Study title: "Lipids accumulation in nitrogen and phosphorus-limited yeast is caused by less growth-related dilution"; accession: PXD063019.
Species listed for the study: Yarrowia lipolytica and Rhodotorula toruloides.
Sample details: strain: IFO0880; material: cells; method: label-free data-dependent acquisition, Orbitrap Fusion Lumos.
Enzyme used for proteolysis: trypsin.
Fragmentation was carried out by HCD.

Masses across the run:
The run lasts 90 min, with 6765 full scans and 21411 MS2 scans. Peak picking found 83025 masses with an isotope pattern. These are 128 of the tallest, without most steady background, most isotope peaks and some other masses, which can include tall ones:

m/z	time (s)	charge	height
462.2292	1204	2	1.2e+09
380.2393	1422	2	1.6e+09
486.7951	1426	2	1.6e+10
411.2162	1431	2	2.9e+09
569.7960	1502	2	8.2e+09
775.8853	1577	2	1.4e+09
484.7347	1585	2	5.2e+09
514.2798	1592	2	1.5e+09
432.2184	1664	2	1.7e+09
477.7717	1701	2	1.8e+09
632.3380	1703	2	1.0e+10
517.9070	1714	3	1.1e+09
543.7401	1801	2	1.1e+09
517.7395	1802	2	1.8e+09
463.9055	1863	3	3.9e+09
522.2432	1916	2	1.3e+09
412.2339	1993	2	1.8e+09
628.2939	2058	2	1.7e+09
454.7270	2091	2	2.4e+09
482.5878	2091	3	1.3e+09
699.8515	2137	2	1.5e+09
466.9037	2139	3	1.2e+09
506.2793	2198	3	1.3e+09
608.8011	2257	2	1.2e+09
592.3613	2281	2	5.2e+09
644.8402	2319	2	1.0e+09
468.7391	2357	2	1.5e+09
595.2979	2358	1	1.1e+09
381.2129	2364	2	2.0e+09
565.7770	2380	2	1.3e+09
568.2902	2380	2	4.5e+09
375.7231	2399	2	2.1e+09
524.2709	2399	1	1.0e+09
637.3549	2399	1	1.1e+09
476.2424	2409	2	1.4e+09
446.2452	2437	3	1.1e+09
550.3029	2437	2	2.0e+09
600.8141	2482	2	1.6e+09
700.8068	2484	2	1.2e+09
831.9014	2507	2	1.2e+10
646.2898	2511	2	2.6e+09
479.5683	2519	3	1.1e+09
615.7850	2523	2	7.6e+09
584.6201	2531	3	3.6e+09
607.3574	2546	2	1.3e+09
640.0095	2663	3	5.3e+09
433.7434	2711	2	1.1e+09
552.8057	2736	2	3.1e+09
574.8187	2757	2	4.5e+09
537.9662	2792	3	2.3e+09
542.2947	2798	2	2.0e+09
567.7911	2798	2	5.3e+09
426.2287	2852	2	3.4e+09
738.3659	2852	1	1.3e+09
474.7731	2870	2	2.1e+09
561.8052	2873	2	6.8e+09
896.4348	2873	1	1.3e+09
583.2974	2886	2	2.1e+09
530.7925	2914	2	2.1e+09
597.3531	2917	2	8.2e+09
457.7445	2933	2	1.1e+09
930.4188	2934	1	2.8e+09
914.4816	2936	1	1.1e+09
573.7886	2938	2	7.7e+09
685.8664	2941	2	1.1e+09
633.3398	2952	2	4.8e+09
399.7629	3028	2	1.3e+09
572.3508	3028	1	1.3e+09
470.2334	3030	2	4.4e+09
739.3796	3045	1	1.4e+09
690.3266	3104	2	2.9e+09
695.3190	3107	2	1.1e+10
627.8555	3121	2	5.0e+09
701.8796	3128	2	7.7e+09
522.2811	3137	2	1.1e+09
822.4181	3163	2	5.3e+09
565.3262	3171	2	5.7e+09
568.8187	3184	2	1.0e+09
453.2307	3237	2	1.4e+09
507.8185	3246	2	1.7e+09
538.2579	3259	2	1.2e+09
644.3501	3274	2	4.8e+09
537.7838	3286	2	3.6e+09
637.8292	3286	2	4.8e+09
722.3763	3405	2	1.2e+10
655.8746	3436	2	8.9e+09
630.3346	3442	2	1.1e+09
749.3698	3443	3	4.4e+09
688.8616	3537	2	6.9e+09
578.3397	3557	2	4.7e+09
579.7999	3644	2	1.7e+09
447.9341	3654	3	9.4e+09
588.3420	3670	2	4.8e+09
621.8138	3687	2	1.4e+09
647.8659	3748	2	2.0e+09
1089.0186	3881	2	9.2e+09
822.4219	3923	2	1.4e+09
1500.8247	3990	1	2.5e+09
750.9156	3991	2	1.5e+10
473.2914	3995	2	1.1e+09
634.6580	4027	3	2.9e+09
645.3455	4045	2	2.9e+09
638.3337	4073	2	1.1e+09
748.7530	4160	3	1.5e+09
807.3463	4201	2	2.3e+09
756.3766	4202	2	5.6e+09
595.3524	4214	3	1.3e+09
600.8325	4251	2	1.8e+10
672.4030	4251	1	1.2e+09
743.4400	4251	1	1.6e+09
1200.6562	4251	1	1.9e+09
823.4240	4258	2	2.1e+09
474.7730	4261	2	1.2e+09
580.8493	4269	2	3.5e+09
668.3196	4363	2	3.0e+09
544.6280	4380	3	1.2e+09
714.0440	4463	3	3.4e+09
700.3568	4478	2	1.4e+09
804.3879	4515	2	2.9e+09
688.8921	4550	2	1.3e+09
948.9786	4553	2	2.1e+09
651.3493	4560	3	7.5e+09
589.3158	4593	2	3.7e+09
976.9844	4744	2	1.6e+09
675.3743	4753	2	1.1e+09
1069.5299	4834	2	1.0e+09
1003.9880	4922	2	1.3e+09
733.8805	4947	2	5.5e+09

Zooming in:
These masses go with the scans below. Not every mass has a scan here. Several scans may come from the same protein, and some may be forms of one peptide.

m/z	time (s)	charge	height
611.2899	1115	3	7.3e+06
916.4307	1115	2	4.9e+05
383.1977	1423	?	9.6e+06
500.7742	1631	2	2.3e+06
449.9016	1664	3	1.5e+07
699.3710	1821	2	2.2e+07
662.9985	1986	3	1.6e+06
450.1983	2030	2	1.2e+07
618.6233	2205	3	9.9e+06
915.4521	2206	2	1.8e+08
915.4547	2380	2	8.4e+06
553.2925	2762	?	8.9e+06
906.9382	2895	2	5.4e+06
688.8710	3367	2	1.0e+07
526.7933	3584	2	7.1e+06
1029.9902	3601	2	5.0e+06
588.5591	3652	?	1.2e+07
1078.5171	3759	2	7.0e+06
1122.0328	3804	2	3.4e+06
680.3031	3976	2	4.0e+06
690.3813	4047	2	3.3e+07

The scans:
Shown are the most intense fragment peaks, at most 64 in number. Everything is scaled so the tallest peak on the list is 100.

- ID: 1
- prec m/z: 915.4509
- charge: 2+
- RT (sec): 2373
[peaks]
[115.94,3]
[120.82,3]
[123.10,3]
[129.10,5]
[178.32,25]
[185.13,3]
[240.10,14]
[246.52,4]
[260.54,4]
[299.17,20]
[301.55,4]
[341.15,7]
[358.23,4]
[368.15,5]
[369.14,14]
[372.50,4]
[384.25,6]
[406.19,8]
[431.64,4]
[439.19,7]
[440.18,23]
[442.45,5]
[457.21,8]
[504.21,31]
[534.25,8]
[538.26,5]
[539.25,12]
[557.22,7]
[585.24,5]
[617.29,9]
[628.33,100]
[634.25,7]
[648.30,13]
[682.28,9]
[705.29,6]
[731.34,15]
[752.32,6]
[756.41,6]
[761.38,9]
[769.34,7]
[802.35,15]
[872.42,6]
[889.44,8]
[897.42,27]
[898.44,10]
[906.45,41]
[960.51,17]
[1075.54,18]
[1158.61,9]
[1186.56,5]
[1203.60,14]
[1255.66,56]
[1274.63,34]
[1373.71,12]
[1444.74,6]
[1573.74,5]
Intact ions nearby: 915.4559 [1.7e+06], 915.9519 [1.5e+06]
Interpretation: QQEAVAQSVQLNGASDGK
Estimated confidence: 99%
Assigned peaks: 129.10 is y1-H2O | 240.10 is b2-NH3 | 299.17 is int. VAQ | 368.15 is b3-H2O | 369.14 is b3-NH3 | 406.19 is y4 | 439.19 is b4-H2O | 440.18 is b4-NH3 | 457.21 is b4 | 534.25 is y6 | 538.26 is b5-H2O | 539.25 is b5-NH3 | 648.30 is y7 | 761.38 is y8 | 872.42 is y9-NH3 | 889.44 is y9 | 906.45 is parent-H2O^2+ | 1075.54 is y11 | 1186.56 is y12-NH3 | 1203.60 is y12 | 1274.63 is y13 | 1373.71 is y14 | 1444.74 is y15

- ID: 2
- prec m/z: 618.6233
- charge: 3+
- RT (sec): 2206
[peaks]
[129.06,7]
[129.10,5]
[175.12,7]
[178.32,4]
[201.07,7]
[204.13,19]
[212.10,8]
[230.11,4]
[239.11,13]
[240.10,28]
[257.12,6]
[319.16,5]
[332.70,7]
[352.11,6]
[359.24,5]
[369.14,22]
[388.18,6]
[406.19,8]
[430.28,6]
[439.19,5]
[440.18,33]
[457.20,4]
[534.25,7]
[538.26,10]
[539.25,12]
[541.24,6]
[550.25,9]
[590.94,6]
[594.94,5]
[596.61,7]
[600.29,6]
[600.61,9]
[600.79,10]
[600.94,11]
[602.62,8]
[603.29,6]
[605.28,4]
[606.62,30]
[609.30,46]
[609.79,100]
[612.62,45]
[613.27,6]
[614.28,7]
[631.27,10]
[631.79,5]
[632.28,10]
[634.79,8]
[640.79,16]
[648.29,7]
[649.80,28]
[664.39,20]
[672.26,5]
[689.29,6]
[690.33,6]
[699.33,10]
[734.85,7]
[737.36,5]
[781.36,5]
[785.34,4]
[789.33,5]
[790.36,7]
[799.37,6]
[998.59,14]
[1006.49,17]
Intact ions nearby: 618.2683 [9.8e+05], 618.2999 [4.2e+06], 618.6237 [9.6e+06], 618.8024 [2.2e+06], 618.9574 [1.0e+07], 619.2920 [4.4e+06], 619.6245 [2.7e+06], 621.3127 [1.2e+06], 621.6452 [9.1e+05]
Interpretation: none found

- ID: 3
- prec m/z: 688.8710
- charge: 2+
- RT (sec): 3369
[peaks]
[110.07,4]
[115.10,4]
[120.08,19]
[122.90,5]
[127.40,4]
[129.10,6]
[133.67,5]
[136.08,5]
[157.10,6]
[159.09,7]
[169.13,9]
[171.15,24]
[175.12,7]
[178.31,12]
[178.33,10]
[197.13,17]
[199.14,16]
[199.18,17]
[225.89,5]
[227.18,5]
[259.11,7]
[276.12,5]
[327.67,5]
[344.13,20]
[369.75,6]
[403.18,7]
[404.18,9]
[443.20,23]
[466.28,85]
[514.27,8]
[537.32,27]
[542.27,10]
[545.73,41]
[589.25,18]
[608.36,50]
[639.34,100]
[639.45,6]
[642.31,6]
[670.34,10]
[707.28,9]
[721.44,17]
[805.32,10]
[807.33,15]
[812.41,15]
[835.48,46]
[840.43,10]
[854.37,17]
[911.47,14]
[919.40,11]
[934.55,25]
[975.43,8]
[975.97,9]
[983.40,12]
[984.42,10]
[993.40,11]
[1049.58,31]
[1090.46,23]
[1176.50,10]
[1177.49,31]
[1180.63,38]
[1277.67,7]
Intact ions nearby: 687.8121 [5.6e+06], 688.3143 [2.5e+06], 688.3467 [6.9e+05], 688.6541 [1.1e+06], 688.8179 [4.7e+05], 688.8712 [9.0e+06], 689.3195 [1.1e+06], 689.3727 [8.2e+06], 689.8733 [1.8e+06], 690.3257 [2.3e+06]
Interpretation: VPMDVNLAAPPPR
Estimated confidence: 99%
Assigned peaks: 169.13 is a2 | 175.12 is y1 | 197.13 is b2 | 344.13 is int. PMD | 443.20 is b4 | 466.28 is y4 | 514.27 is a5 | 537.32 is y5 | 542.27 is b5 | 608.36 is y6 | 639.34 is y12^2+ | 721.44 is y7 | 835.48 is y8 | 840.43 is b8 | 911.47 is b9 | 934.55 is y9 | 1049.58 is y10 | 1180.63 is y11 | 1277.67 is y12

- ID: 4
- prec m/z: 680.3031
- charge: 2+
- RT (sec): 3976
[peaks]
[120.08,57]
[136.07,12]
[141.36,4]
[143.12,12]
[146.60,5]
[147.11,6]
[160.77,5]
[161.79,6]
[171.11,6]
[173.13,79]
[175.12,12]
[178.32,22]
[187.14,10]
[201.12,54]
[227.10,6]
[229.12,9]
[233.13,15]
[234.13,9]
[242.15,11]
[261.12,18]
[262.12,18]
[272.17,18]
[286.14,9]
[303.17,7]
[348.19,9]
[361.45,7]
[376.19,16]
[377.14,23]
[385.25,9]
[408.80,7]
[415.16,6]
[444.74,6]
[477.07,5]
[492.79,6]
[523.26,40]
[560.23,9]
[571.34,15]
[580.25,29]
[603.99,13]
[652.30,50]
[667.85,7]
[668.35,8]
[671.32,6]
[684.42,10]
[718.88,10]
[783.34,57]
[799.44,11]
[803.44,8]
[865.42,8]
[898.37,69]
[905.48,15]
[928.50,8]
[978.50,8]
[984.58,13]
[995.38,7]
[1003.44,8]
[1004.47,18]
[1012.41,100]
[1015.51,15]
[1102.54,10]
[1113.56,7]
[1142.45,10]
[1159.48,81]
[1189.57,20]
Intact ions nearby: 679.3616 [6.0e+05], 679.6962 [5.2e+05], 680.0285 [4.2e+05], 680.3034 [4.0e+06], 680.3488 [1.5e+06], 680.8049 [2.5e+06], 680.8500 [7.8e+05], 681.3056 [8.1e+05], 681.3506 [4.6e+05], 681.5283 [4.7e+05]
Interpretation: SLFNDMEFNSR
Estimated confidence: 99%
Assigned peaks: 120.08 is imm. F | 173.13 is a2 | 175.12 is y1 | 201.12 is b2 | 234.13 is int. FN-CO | 262.12 is int. FN | 348.19 is b3 | 376.19 is y3 | 377.14 is int. FND | 523.26 is y4 | 560.23 is b5-NH3 | 580.25 is y9^2+ | 652.30 is y5 | 783.34 is y6 | 898.37 is y7 | 995.38 is y8-NH3 | 1012.41 is y8 | 1142.45 is y9-NH3 | 1159.48 is y9

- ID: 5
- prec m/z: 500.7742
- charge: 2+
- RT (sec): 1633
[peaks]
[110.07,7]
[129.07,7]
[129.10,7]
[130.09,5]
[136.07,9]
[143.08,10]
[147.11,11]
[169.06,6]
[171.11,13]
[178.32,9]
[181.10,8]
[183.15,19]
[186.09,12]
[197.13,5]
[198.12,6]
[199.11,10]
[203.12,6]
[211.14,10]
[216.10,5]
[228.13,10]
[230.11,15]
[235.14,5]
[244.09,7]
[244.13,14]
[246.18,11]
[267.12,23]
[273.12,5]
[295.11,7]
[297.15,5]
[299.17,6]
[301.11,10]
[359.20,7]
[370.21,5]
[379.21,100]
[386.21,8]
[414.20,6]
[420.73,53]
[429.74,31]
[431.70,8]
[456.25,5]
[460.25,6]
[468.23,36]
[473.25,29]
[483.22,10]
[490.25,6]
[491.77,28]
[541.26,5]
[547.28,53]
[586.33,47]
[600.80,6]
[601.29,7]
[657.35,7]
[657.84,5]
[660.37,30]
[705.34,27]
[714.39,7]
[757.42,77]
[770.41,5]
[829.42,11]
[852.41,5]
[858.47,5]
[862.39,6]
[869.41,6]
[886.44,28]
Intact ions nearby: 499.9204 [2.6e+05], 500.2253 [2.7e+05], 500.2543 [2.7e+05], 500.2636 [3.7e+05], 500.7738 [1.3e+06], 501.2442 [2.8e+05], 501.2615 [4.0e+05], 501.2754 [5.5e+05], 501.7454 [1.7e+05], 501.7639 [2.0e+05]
Interpretation: no reliable match

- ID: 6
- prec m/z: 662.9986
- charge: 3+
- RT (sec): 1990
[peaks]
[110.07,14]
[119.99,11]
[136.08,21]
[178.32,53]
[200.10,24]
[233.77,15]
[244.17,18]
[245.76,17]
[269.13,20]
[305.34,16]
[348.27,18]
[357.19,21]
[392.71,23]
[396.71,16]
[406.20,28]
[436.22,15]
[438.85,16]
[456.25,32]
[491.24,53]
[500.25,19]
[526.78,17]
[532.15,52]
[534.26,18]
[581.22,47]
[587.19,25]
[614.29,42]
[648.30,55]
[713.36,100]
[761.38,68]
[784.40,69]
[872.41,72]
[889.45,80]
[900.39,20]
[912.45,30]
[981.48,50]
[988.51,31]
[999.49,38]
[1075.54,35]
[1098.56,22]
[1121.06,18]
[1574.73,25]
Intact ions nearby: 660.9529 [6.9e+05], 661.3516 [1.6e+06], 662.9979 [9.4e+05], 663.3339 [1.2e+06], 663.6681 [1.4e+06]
Relative to scan 1, the neutral mass is about 157.09 Da heavier. Recurring here: that scan's y4, y6, y7, y8, y9 and y11. Shifted by that mass: that scan's b4 to 614.29 (b5 here).
Interpretation: RQ(deam)QEAVAQSVQLNGASDGK
Estimated confidence: 65%
Close rivals: RQQ(deam)EAVAQSVQLNGASDGK - 30%
Assigned peaks for the leading candidate: 200.10 is int. AQ | 269.13 is b2-NH3 | 357.19 is b6^2+ | 392.71 is b7^2+ | 406.20 is y4 | 436.22 is y9-H2O^2+ | 491.24 is b9-H2O^2+ | 500.25 is b9^2+ | 534.26 is y6 | 614.29 is b5 | 648.30 is y7 | 713.36 is b6 | 761.38 is y8 | 784.40 is b7 | 872.41 is y9-NH3 | 889.45 is y9 | 912.45 is b8 | 981.48 is b9-H2O | 988.51 is y10 | 999.49 is b9 | 1075.54 is y11 | 1098.56 is b10

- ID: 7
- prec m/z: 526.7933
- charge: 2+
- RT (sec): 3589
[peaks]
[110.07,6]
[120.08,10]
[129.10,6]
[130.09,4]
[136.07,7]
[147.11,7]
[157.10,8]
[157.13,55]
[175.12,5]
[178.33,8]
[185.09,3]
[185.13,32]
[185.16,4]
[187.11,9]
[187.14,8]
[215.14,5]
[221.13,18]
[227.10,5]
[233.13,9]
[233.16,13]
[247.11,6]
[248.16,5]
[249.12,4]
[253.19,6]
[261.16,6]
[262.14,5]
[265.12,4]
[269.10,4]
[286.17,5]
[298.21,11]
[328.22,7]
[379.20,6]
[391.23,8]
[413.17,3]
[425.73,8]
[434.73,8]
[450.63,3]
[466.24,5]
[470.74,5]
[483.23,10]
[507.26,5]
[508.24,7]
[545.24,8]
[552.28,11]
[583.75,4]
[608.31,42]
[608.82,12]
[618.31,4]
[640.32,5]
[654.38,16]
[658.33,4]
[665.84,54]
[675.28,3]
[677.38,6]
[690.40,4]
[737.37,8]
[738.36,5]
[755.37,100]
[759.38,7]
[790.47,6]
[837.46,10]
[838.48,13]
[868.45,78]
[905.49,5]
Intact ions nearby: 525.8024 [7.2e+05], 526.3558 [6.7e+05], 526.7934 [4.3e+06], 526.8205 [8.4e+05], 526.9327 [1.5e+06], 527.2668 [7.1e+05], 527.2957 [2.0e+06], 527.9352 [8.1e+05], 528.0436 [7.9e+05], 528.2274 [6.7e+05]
Interpretation: ALIFTQMTK
Estimated confidence: 99%
Assigned peaks: 120.08 is imm. F | 129.10 is y1-H2O | 130.09 is y1-NH3 | 147.11 is y1 | 157.13 is a2 | 185.13 is b2 | 221.13 is int. FT-CO | 233.16 is int. IF-CO | 248.16 is y2 | 249.12 is int. FT | 261.16 is int. IF | 298.21 is b3 | 379.20 is y3 | 425.73 is y7-H2O^2+ | 434.73 is y7^2+ | 507.26 is y4 | 608.31 is y5 | 737.37 is y6-H2O | 738.36 is y6-NH3 | 755.37 is y6 | 868.45 is y7

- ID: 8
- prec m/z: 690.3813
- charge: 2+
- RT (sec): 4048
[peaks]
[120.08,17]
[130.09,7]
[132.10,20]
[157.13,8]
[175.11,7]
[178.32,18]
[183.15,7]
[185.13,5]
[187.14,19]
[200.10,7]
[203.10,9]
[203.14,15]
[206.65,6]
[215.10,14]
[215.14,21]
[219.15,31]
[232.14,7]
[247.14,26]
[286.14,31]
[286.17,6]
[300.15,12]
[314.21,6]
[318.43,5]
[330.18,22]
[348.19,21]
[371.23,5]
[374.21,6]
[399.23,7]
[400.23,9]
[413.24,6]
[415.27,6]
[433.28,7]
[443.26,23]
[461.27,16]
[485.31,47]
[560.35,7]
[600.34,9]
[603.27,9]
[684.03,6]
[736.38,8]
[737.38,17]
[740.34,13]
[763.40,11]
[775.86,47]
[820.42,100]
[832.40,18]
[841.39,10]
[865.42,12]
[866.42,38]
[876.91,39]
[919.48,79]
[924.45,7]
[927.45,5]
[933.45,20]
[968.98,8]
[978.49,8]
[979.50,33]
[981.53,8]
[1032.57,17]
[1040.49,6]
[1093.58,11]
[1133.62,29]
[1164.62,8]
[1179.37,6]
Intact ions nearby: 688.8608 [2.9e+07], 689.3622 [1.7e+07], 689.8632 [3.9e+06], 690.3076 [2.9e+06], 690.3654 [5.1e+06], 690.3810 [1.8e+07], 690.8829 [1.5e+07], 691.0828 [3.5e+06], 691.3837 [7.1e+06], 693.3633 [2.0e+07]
Interpretation: FVTLVGYDPAVAK
Estimated confidence: 99%
Assigned peaks: 120.08 is imm. F | 130.09 is y1-NH3 | 187.14 is int. TL-CO | 215.14 is int. TL | 219.15 is a2 | 247.14 is b2 | 314.21 is int. VTL | 330.18 is b3-H2O | 348.19 is b3 | 371.23 is y4-NH3 | 433.28 is a4 | 443.26 is b4-H2O | 461.27 is b4 | 485.31 is y5 | 560.35 is b5 | 600.34 is y6 | 763.40 is y7 | 820.42 is y8 | 919.48 is y9 | 1032.57 is y10 | 1133.62 is y11
Another precursor seems to contribute: VDALLESQFAAGR/2 at m/z 688.86, with 215.10 is b2 | 232.14 is y2 | 286.14 is b3 | 374.21 is y4 | 399.23 is b4 | 736.38 is y7 | 865.42 is y8 | 978.49 is y9

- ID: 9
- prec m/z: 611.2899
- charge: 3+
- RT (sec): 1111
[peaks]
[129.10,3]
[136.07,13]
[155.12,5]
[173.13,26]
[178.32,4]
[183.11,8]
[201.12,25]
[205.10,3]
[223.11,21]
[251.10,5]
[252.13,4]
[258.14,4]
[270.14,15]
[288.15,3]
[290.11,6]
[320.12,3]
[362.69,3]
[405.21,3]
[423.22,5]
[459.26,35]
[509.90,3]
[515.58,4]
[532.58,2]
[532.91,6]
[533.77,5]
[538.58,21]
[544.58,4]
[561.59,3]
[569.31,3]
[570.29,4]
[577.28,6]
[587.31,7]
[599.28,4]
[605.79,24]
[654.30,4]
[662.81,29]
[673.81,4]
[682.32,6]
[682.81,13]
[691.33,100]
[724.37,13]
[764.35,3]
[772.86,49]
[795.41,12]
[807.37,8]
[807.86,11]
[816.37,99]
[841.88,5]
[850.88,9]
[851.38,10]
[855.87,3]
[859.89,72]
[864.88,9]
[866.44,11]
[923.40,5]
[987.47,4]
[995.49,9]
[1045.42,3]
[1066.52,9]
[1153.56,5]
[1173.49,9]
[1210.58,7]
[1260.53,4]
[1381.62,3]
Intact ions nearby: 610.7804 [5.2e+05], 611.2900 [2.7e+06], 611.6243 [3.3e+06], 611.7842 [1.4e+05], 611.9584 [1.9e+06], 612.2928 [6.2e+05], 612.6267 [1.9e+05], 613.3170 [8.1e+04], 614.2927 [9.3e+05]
Interpretation: LSSYGNGSAEAAHQPSQK
Estimated confidence: 99%
Assigned peaks: 129.10 is y1-H2O | 136.07 is imm. Y | 173.13 is a2 | 183.11 is b2-H2O | 201.12 is b2 | 223.11 is int. SY-CO | 251.10 is int. SY | 258.14 is y2-NH3 | 270.14 is b3-H2O | 288.15 is b3 | 362.69 is y6^2+ | 459.26 is y4 | 515.58 is y15^3+ | 533.77 is y10^2+ | 544.58 is y16^3+ | 569.31 is y5-H2O | 570.29 is y5-NH3 | 577.28 is y11^2+ | 587.31 is y5 | 605.79 is y12^2+ | 654.30 is y13-NH3^2+ | 662.81 is y13^2+ | 682.32 is y14-H2O^2+ | 682.81 is y14-NH3^2+ | 691.33 is y14^2+ | 724.37 is y6 | 764.35 is y15-NH3^2+ | 772.86 is y15^2+ | 795.41 is y7 | 807.37 is y16-H2O^2+ | 807.86 is y16-NH3^2+ | 816.37 is y16^2+ | 850.88 is y17-H2O^2+ | 851.38 is y17-NH3^2+ | 859.89 is y17^2+ | 866.44 is y8 | 995.49 is y9 | 1066.52 is y10 | 1153.56 is y11 | 1210.58 is y12

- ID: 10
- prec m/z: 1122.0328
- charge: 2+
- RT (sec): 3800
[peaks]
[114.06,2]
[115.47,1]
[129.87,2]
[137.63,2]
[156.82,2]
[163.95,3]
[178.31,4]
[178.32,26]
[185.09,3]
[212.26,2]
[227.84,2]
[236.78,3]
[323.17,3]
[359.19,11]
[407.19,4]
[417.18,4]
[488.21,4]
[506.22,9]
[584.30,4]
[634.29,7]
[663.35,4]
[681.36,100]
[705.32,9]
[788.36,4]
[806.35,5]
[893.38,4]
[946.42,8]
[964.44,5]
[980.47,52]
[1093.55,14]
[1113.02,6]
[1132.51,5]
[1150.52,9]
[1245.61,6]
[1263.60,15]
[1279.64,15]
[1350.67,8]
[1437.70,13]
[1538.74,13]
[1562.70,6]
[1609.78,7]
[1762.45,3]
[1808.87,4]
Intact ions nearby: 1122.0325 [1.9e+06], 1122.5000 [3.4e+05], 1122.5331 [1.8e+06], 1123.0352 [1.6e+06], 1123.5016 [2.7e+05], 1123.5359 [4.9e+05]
Interpretation: SPSYAQATSAWLPSDPPQPDK
Estimated confidence: 99%
Assigned peaks: 185.09 is b2 | 323.17 is int. PPQ | 359.19 is y3 | 417.18 is b4-H2O | 488.21 is b5-H2O | 506.22 is b5 | 584.30 is y5 | 634.29 is b6 | 663.35 is y6-H2O | 681.36 is y6 | 705.32 is b7 | 788.36 is b8-H2O | 806.35 is b8 | 946.42 is b10-H2O | 964.44 is b10 | 980.47 is y9 | 1093.55 is y10 | 1113.02 is parent-H2O^2+ | 1132.51 is b11-H2O | 1150.52 is b11 | 1245.61 is b12-H2O | 1263.60 is b12 | 1279.64 is y11 | 1350.67 is y12 | 1437.70 is y13 | 1538.74 is y14 | 1562.70 is b15 | 1609.78 is y15 | 1808.87 is y17

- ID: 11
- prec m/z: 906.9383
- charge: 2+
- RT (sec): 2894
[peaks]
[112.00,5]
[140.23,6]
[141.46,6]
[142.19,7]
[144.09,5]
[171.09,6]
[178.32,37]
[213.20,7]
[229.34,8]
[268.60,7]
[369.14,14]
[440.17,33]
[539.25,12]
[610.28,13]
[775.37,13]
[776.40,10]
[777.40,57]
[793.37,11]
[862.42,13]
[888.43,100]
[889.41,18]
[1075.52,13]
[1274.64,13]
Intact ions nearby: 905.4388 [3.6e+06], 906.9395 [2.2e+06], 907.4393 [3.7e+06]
Compared with scan 1, this peptide measures about 17.03 Da lighter. The peaks in common include that scan's y11 and y13. Moved by the same mass: scan 1's b4 to 440.17.
Interpretation: (pyro)-QQEAVAQSVQLNGASDGK
Estimated confidence: 90%
Assigned peaks: 369.14 is b3 | 440.17 is b4 | 539.25 is b5 | 610.28 is b6 | 1075.52 is y11 | 1274.64 is y13

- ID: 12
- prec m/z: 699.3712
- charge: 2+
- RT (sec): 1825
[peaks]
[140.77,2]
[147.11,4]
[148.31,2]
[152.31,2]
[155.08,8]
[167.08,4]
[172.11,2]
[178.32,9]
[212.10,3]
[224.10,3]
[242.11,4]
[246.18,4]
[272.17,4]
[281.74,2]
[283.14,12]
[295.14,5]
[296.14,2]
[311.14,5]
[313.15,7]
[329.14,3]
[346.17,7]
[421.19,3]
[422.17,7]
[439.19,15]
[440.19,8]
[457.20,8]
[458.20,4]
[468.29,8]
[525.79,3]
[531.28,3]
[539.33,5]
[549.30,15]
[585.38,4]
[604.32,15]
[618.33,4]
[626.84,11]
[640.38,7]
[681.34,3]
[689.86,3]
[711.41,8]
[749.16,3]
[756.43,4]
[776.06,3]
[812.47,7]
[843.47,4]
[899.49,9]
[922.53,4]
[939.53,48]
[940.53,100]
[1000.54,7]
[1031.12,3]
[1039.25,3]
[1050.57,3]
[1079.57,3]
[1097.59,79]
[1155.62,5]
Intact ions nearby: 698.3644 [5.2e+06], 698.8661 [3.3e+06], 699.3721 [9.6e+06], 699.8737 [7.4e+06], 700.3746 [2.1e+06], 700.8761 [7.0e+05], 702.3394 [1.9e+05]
Interpretation: ATQPTSTATAPVPR
Estimated confidence: 99%
Assigned peaks: 155.08 is b2-H2O | 272.17 is y2 | 283.14 is b3-H2O | 468.29 is y4 | 539.33 is y5 | 549.30 is y11^2+ | 604.32 is y12-H2O^2+ | 640.38 is y6 | 711.41 is y7 | 812.47 is y8 | 899.49 is y9 | 1000.54 is y10 | 1097.59 is y11

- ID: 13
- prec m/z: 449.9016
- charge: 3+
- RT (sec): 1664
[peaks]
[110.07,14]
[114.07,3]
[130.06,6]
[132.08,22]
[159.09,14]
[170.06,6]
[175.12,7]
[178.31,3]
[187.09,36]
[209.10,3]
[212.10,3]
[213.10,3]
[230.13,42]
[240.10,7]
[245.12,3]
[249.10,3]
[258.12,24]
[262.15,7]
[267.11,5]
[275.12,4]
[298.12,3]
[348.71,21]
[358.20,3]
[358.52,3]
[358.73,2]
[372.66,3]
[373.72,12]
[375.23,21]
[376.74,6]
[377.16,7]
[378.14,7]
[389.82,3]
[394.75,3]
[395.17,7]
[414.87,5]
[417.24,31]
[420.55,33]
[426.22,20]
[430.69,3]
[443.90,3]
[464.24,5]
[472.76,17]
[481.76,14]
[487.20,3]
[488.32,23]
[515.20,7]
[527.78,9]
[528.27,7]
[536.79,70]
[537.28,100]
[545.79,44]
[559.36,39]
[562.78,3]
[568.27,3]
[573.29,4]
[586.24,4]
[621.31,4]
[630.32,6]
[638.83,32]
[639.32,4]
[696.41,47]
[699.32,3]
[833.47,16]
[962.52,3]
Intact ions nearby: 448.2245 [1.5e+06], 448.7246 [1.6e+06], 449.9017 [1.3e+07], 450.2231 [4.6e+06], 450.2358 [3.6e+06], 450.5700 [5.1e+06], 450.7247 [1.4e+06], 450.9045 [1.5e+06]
Interpretation: AWQEHHAILSR
Estimated confidence: 99%
Assigned peaks: 110.07 is imm. H | 159.09 is imm. W | 175.12 is y1 | 209.10 is int. HA | 230.13 is a2 | 245.12 is y2-NH3 | 249.10 is int. EH-H2O | 258.12 is b2 | 262.15 is y2 | 267.11 is int. EH | 275.12 is int. HH | 348.71 is y6^2+ | 375.23 is y3 | 395.17 is b6^2+ | 417.24 is y7^2+ | 426.22 is y10^3+ | 430.69 is b7^2+ | 443.90 is parent-H2O^3+ | 472.76 is y8-H2O^2+ | 481.76 is y8^2+ | 488.32 is y4 | 536.79 is y9-H2O^2+ | 537.28 is y9-NH3^2+ | 545.79 is y9^2+ | 559.36 is y5 | 630.32 is y10-NH3^2+ | 638.83 is y10^2+ | 696.41 is y6 | 833.47 is y7 | 962.52 is y8

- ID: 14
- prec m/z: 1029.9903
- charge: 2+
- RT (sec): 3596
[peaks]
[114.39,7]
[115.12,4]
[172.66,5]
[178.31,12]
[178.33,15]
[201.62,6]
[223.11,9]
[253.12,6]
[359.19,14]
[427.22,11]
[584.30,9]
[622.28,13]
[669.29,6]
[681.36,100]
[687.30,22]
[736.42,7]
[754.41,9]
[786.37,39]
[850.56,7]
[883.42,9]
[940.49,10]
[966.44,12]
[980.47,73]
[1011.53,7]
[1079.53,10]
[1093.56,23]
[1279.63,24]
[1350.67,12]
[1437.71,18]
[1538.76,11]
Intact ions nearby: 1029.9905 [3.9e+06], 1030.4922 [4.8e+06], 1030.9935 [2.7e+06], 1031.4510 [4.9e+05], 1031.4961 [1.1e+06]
Relative to scan 10, this peptide measures about 184.09 Da lighter. Recurring here: scan 10's y5, y6, y9, y10, y11, y12, y13 and y14. Moved by the same mass: scan 10's b8 to 622.28 (b6 here), b11 to 966.44 (b9 here), b12 to 1079.53 (b10 here).
Interpretation: SYAQATSAWLPSDPPQPDK
Estimated confidence: 99%
Assigned peaks: 223.11 is a2 | 359.19 is y3 | 584.30 is y5 | 622.28 is b6 | 681.36 is y6 | 883.42 is y8 | 966.44 is b9 | 980.47 is y9 | 1079.53 is b10 | 1093.56 is y10 | 1279.63 is y11 | 1350.67 is y12 | 1437.71 is y13 | 1538.76 is y14

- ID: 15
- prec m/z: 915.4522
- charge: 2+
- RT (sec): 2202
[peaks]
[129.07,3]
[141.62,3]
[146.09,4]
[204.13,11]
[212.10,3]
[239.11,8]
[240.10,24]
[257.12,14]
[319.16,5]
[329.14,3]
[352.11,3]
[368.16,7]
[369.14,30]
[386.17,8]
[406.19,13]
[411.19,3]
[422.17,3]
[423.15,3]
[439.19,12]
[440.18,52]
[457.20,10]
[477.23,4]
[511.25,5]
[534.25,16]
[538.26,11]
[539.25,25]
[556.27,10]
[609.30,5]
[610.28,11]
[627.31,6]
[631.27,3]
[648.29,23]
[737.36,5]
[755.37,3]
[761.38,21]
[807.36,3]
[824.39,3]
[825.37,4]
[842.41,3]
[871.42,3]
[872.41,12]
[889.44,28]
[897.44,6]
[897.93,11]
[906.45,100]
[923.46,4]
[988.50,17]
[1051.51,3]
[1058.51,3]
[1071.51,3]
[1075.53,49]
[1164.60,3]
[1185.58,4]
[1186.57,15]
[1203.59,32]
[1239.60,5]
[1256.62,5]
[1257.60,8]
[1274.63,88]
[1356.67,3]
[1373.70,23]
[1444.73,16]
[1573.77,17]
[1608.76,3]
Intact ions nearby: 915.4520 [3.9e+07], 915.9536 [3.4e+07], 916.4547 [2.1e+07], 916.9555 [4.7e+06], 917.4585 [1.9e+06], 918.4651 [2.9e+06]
Same precursor as scan 1, but 3 min earlier. Recurring here: that scan's y7, y8, y9, y11, y12, y13, y14 and y15.
Interpretation: QQEAVAQSVQLNGASDGK
Estimated confidence: 99%
Assigned peaks: 129.07 is int. GA | 204.13 is y2 | 239.11 is b2-H2O | 240.10 is b2-NH3 | 257.12 is b2 | 319.16 is y3 | 329.14 is int. QEA | 368.16 is b3-H2O | 369.14 is b3-NH3 | 386.17 is b3 | 406.19 is y4 | 439.19 is b4-H2O | 440.18 is b4-NH3 | 457.20 is b4 | 477.23 is y5 | 534.25 is y6 | 539.25 is b5-NH3 | 556.27 is b5 | 609.30 is b6-H2O | 610.28 is b6-NH3 | 627.31 is b6 | 631.27 is y7-NH3 | 648.29 is y7 | 737.36 is b7-H2O | 755.37 is b7 | 761.38 is y8 | 824.39 is b8-H2O | 825.37 is b8-NH3 | 871.42 is y9-H2O | 872.41 is y9-NH3 | 889.44 is y9 | 906.45 is parent-H2O^2+ | 923.46 is b9-H2O | 988.50 is y10 | 1051.51 is b10-H2O | 1058.51 is y11-NH3 | 1075.53 is y11 | 1164.60 is b11-H2O | 1185.58 is y12-H2O | 1186.57 is y12-NH3 | 1203.59 is y12 | 1256.62 is y13-H2O | 1257.60 is y13-NH3 | 1274.63 is y13 | 1356.67 is y14-NH3 | 1373.70 is y14 | 1444.73 is y15 | 1573.77 is y16 | 1608.76 is b16-H2O

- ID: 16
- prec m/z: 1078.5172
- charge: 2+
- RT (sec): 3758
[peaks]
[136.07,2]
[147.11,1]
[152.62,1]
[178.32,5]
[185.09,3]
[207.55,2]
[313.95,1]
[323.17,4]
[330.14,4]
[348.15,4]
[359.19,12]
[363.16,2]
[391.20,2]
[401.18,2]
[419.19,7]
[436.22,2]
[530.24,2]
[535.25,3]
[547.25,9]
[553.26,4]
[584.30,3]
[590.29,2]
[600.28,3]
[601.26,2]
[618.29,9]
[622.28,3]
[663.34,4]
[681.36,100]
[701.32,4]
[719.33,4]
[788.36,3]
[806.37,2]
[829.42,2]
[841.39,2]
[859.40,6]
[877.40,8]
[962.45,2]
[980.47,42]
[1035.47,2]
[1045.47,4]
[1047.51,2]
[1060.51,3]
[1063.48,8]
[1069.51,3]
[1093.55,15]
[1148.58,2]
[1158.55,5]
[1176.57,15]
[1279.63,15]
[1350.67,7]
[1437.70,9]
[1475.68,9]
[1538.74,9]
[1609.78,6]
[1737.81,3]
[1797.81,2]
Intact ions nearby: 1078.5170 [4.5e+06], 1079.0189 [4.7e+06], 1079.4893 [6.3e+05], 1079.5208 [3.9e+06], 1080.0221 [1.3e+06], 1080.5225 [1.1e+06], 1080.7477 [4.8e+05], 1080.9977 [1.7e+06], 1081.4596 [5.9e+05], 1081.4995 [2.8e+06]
Compared with scan 10, the neutral mass is about 87.03 Da lighter. Shared peaks include scan 10's y6, y9, y10, y11, y12, y13, y14 and y15. Shifted by that mass: scan 10's b5 to 419.19 (b4 here), b6 to 547.25 (b5 here), b7 to 618.29 (b6 here), b8 to 719.33 (b7 here), b10 to 877.40 (b9 here).
Interpretation: PSYAQATSAWLPSDPPQPDK
Estimated confidence: 99%
Assigned peaks: 136.07 is imm. Y | 147.11 is y1 | 185.09 is b2 | 323.17 is int. PPQ | 330.14 is b3-H2O | 348.15 is b3 | 359.19 is y3 | 363.16 is int. YAQ | 391.20 is a4 | 401.18 is b4-H2O | 419.19 is b4 | 547.25 is b5 | 584.30 is y5 | 590.29 is a6 | 600.28 is b6-H2O | 601.26 is b6-NH3 | 618.29 is b6 | 622.28 is int. PSDPPQ | 663.34 is y6-H2O | 681.36 is y6 | 701.32 is b7-H2O | 719.33 is b7 | 788.36 is b8-H2O | 806.37 is b8 | 859.40 is b9-H2O | 877.40 is b9 | 962.45 is y9-H2O | 980.47 is y9 | 1045.47 is b10-H2O | 1063.48 is b10 | 1069.51 is parent-H2O^2+ | 1093.55 is y10 | 1148.58 is a11 | 1158.55 is b11-H2O | 1176.57 is b11 | 1279.63 is y11 | 1350.67 is y12 | 1437.70 is y13 | 1475.68 is b14 | 1538.74 is y14 | 1609.78 is y15

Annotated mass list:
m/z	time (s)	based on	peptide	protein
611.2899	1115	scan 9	LSSYGNGSAEAAHQPSQK	dual-specificity kinase (A0A0K3C8J3)
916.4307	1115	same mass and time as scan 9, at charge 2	LSSYGNGSAEAAHQPSQK	dual-specificity kinase (A0A0K3C8J3)
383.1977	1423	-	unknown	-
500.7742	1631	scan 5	unknown	-
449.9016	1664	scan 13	AWQEHHAILSR	Helicase SWR1 (A0A2T0A5L7)
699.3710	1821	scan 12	ATQPTSTATAPVPR	dual-specificity kinase (A0A0K3C8J3)
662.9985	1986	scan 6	RQ(deam)QEAVAQSVQLNGASDGK (site uncertain)	threonine synthase (A0A0K3CJ45)
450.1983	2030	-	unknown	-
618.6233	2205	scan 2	unknown	-
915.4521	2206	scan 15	QQEAVAQSVQLNGASDGK	threonine synthase (A0A0K3CJ45)
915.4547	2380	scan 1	QQEAVAQSVQLNGASDGK	threonine synthase (A0A0K3CJ45)
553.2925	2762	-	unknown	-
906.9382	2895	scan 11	(pyro)-QQEAVAQSVQLNGASDGK	threonine synthase (A0A0K3CJ45)
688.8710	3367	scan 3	VPMDVNLAAPPPR	Helicase SWR1 (A0A2T0A5L7)
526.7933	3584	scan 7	ALIFTQMTK	Helicase SWR1 (A0A2T0A5L7)
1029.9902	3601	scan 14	SYAQATSAWLPSDPPQPDK	BY PROTMAP: gi|472582824|gb|EMS20495.1| protein of caleosin family [Rhodosporidium toruloides NP11] gi|647402081|emb|CDR48389.1| RHTO0S17e02586g1_1 [Rhodosporidium toruloides] (A0A0K3CL38)
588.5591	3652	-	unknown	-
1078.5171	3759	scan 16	PSYAQATSAWLPSDPPQPDK	BY PROTMAP: gi|472582824|gb|EMS20495.1| protein of caleosin family [Rhodosporidium toruloides NP11] gi|647402081|emb|CDR48389.1| RHTO0S17e02586g1_1 [Rhodosporidium toruloides] (A0A0K3CL38)
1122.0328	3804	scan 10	SPSYAQATSAWLPSDPPQPDK	BY PROTMAP: gi|472582824|gb|EMS20495.1| protein of caleosin family [Rhodosporidium toruloides NP11] gi|647402081|emb|CDR48389.1| RHTO0S17e02586g1_1 [Rhodosporidium toruloides] (A0A0K3CL38)
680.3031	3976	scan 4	SLFNDMEFNSR	threonine synthase (A0A0K3CJ45)
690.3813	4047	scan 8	FVTLVGYDPAVAK	Helicase SWR1 (A0A2T0A5L7)

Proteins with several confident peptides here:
- Scans 1, 4, 6, 11 and 15: 3 peptides of threonine synthase (FGENESH: predicted gene_11.46, A0A0K3CJ45). These scans cover residues 215-225 and 350-368 of its 642 residues.
- Scans 3, 7, 8 and 13: 4 peptides of Helicase SWR1 (AAT19DRAFT_16067, A0A2T0A5L7). These scans cover residues 182-194, 1306-1318, 1331-1341 and 1495-1503 of its 1761 residues.
- Scans 9 and 12: 2 peptides of dual-specificity kinase (FGENESH: predicted gene_1.651, A0A0K3C8J3). These scans cover residues 1467-1484 and 2143-2156 of its 2189 residues.
- Scans 10, 14 and 16: 3 peptides of BY PROTMAP: gi|472582824|gb|EMS20495.1| protein of caleosin family [Rhodosporidium toruloides NP11] gi|647402081|emb|CDR48389.1| RHTO0S17e02586g1_1 [Rhodosporidium toruloides] (FGENESH: predicted gene_13.45, A0A0K3CL38). These scans cover residues 2-22 of its 376 residues.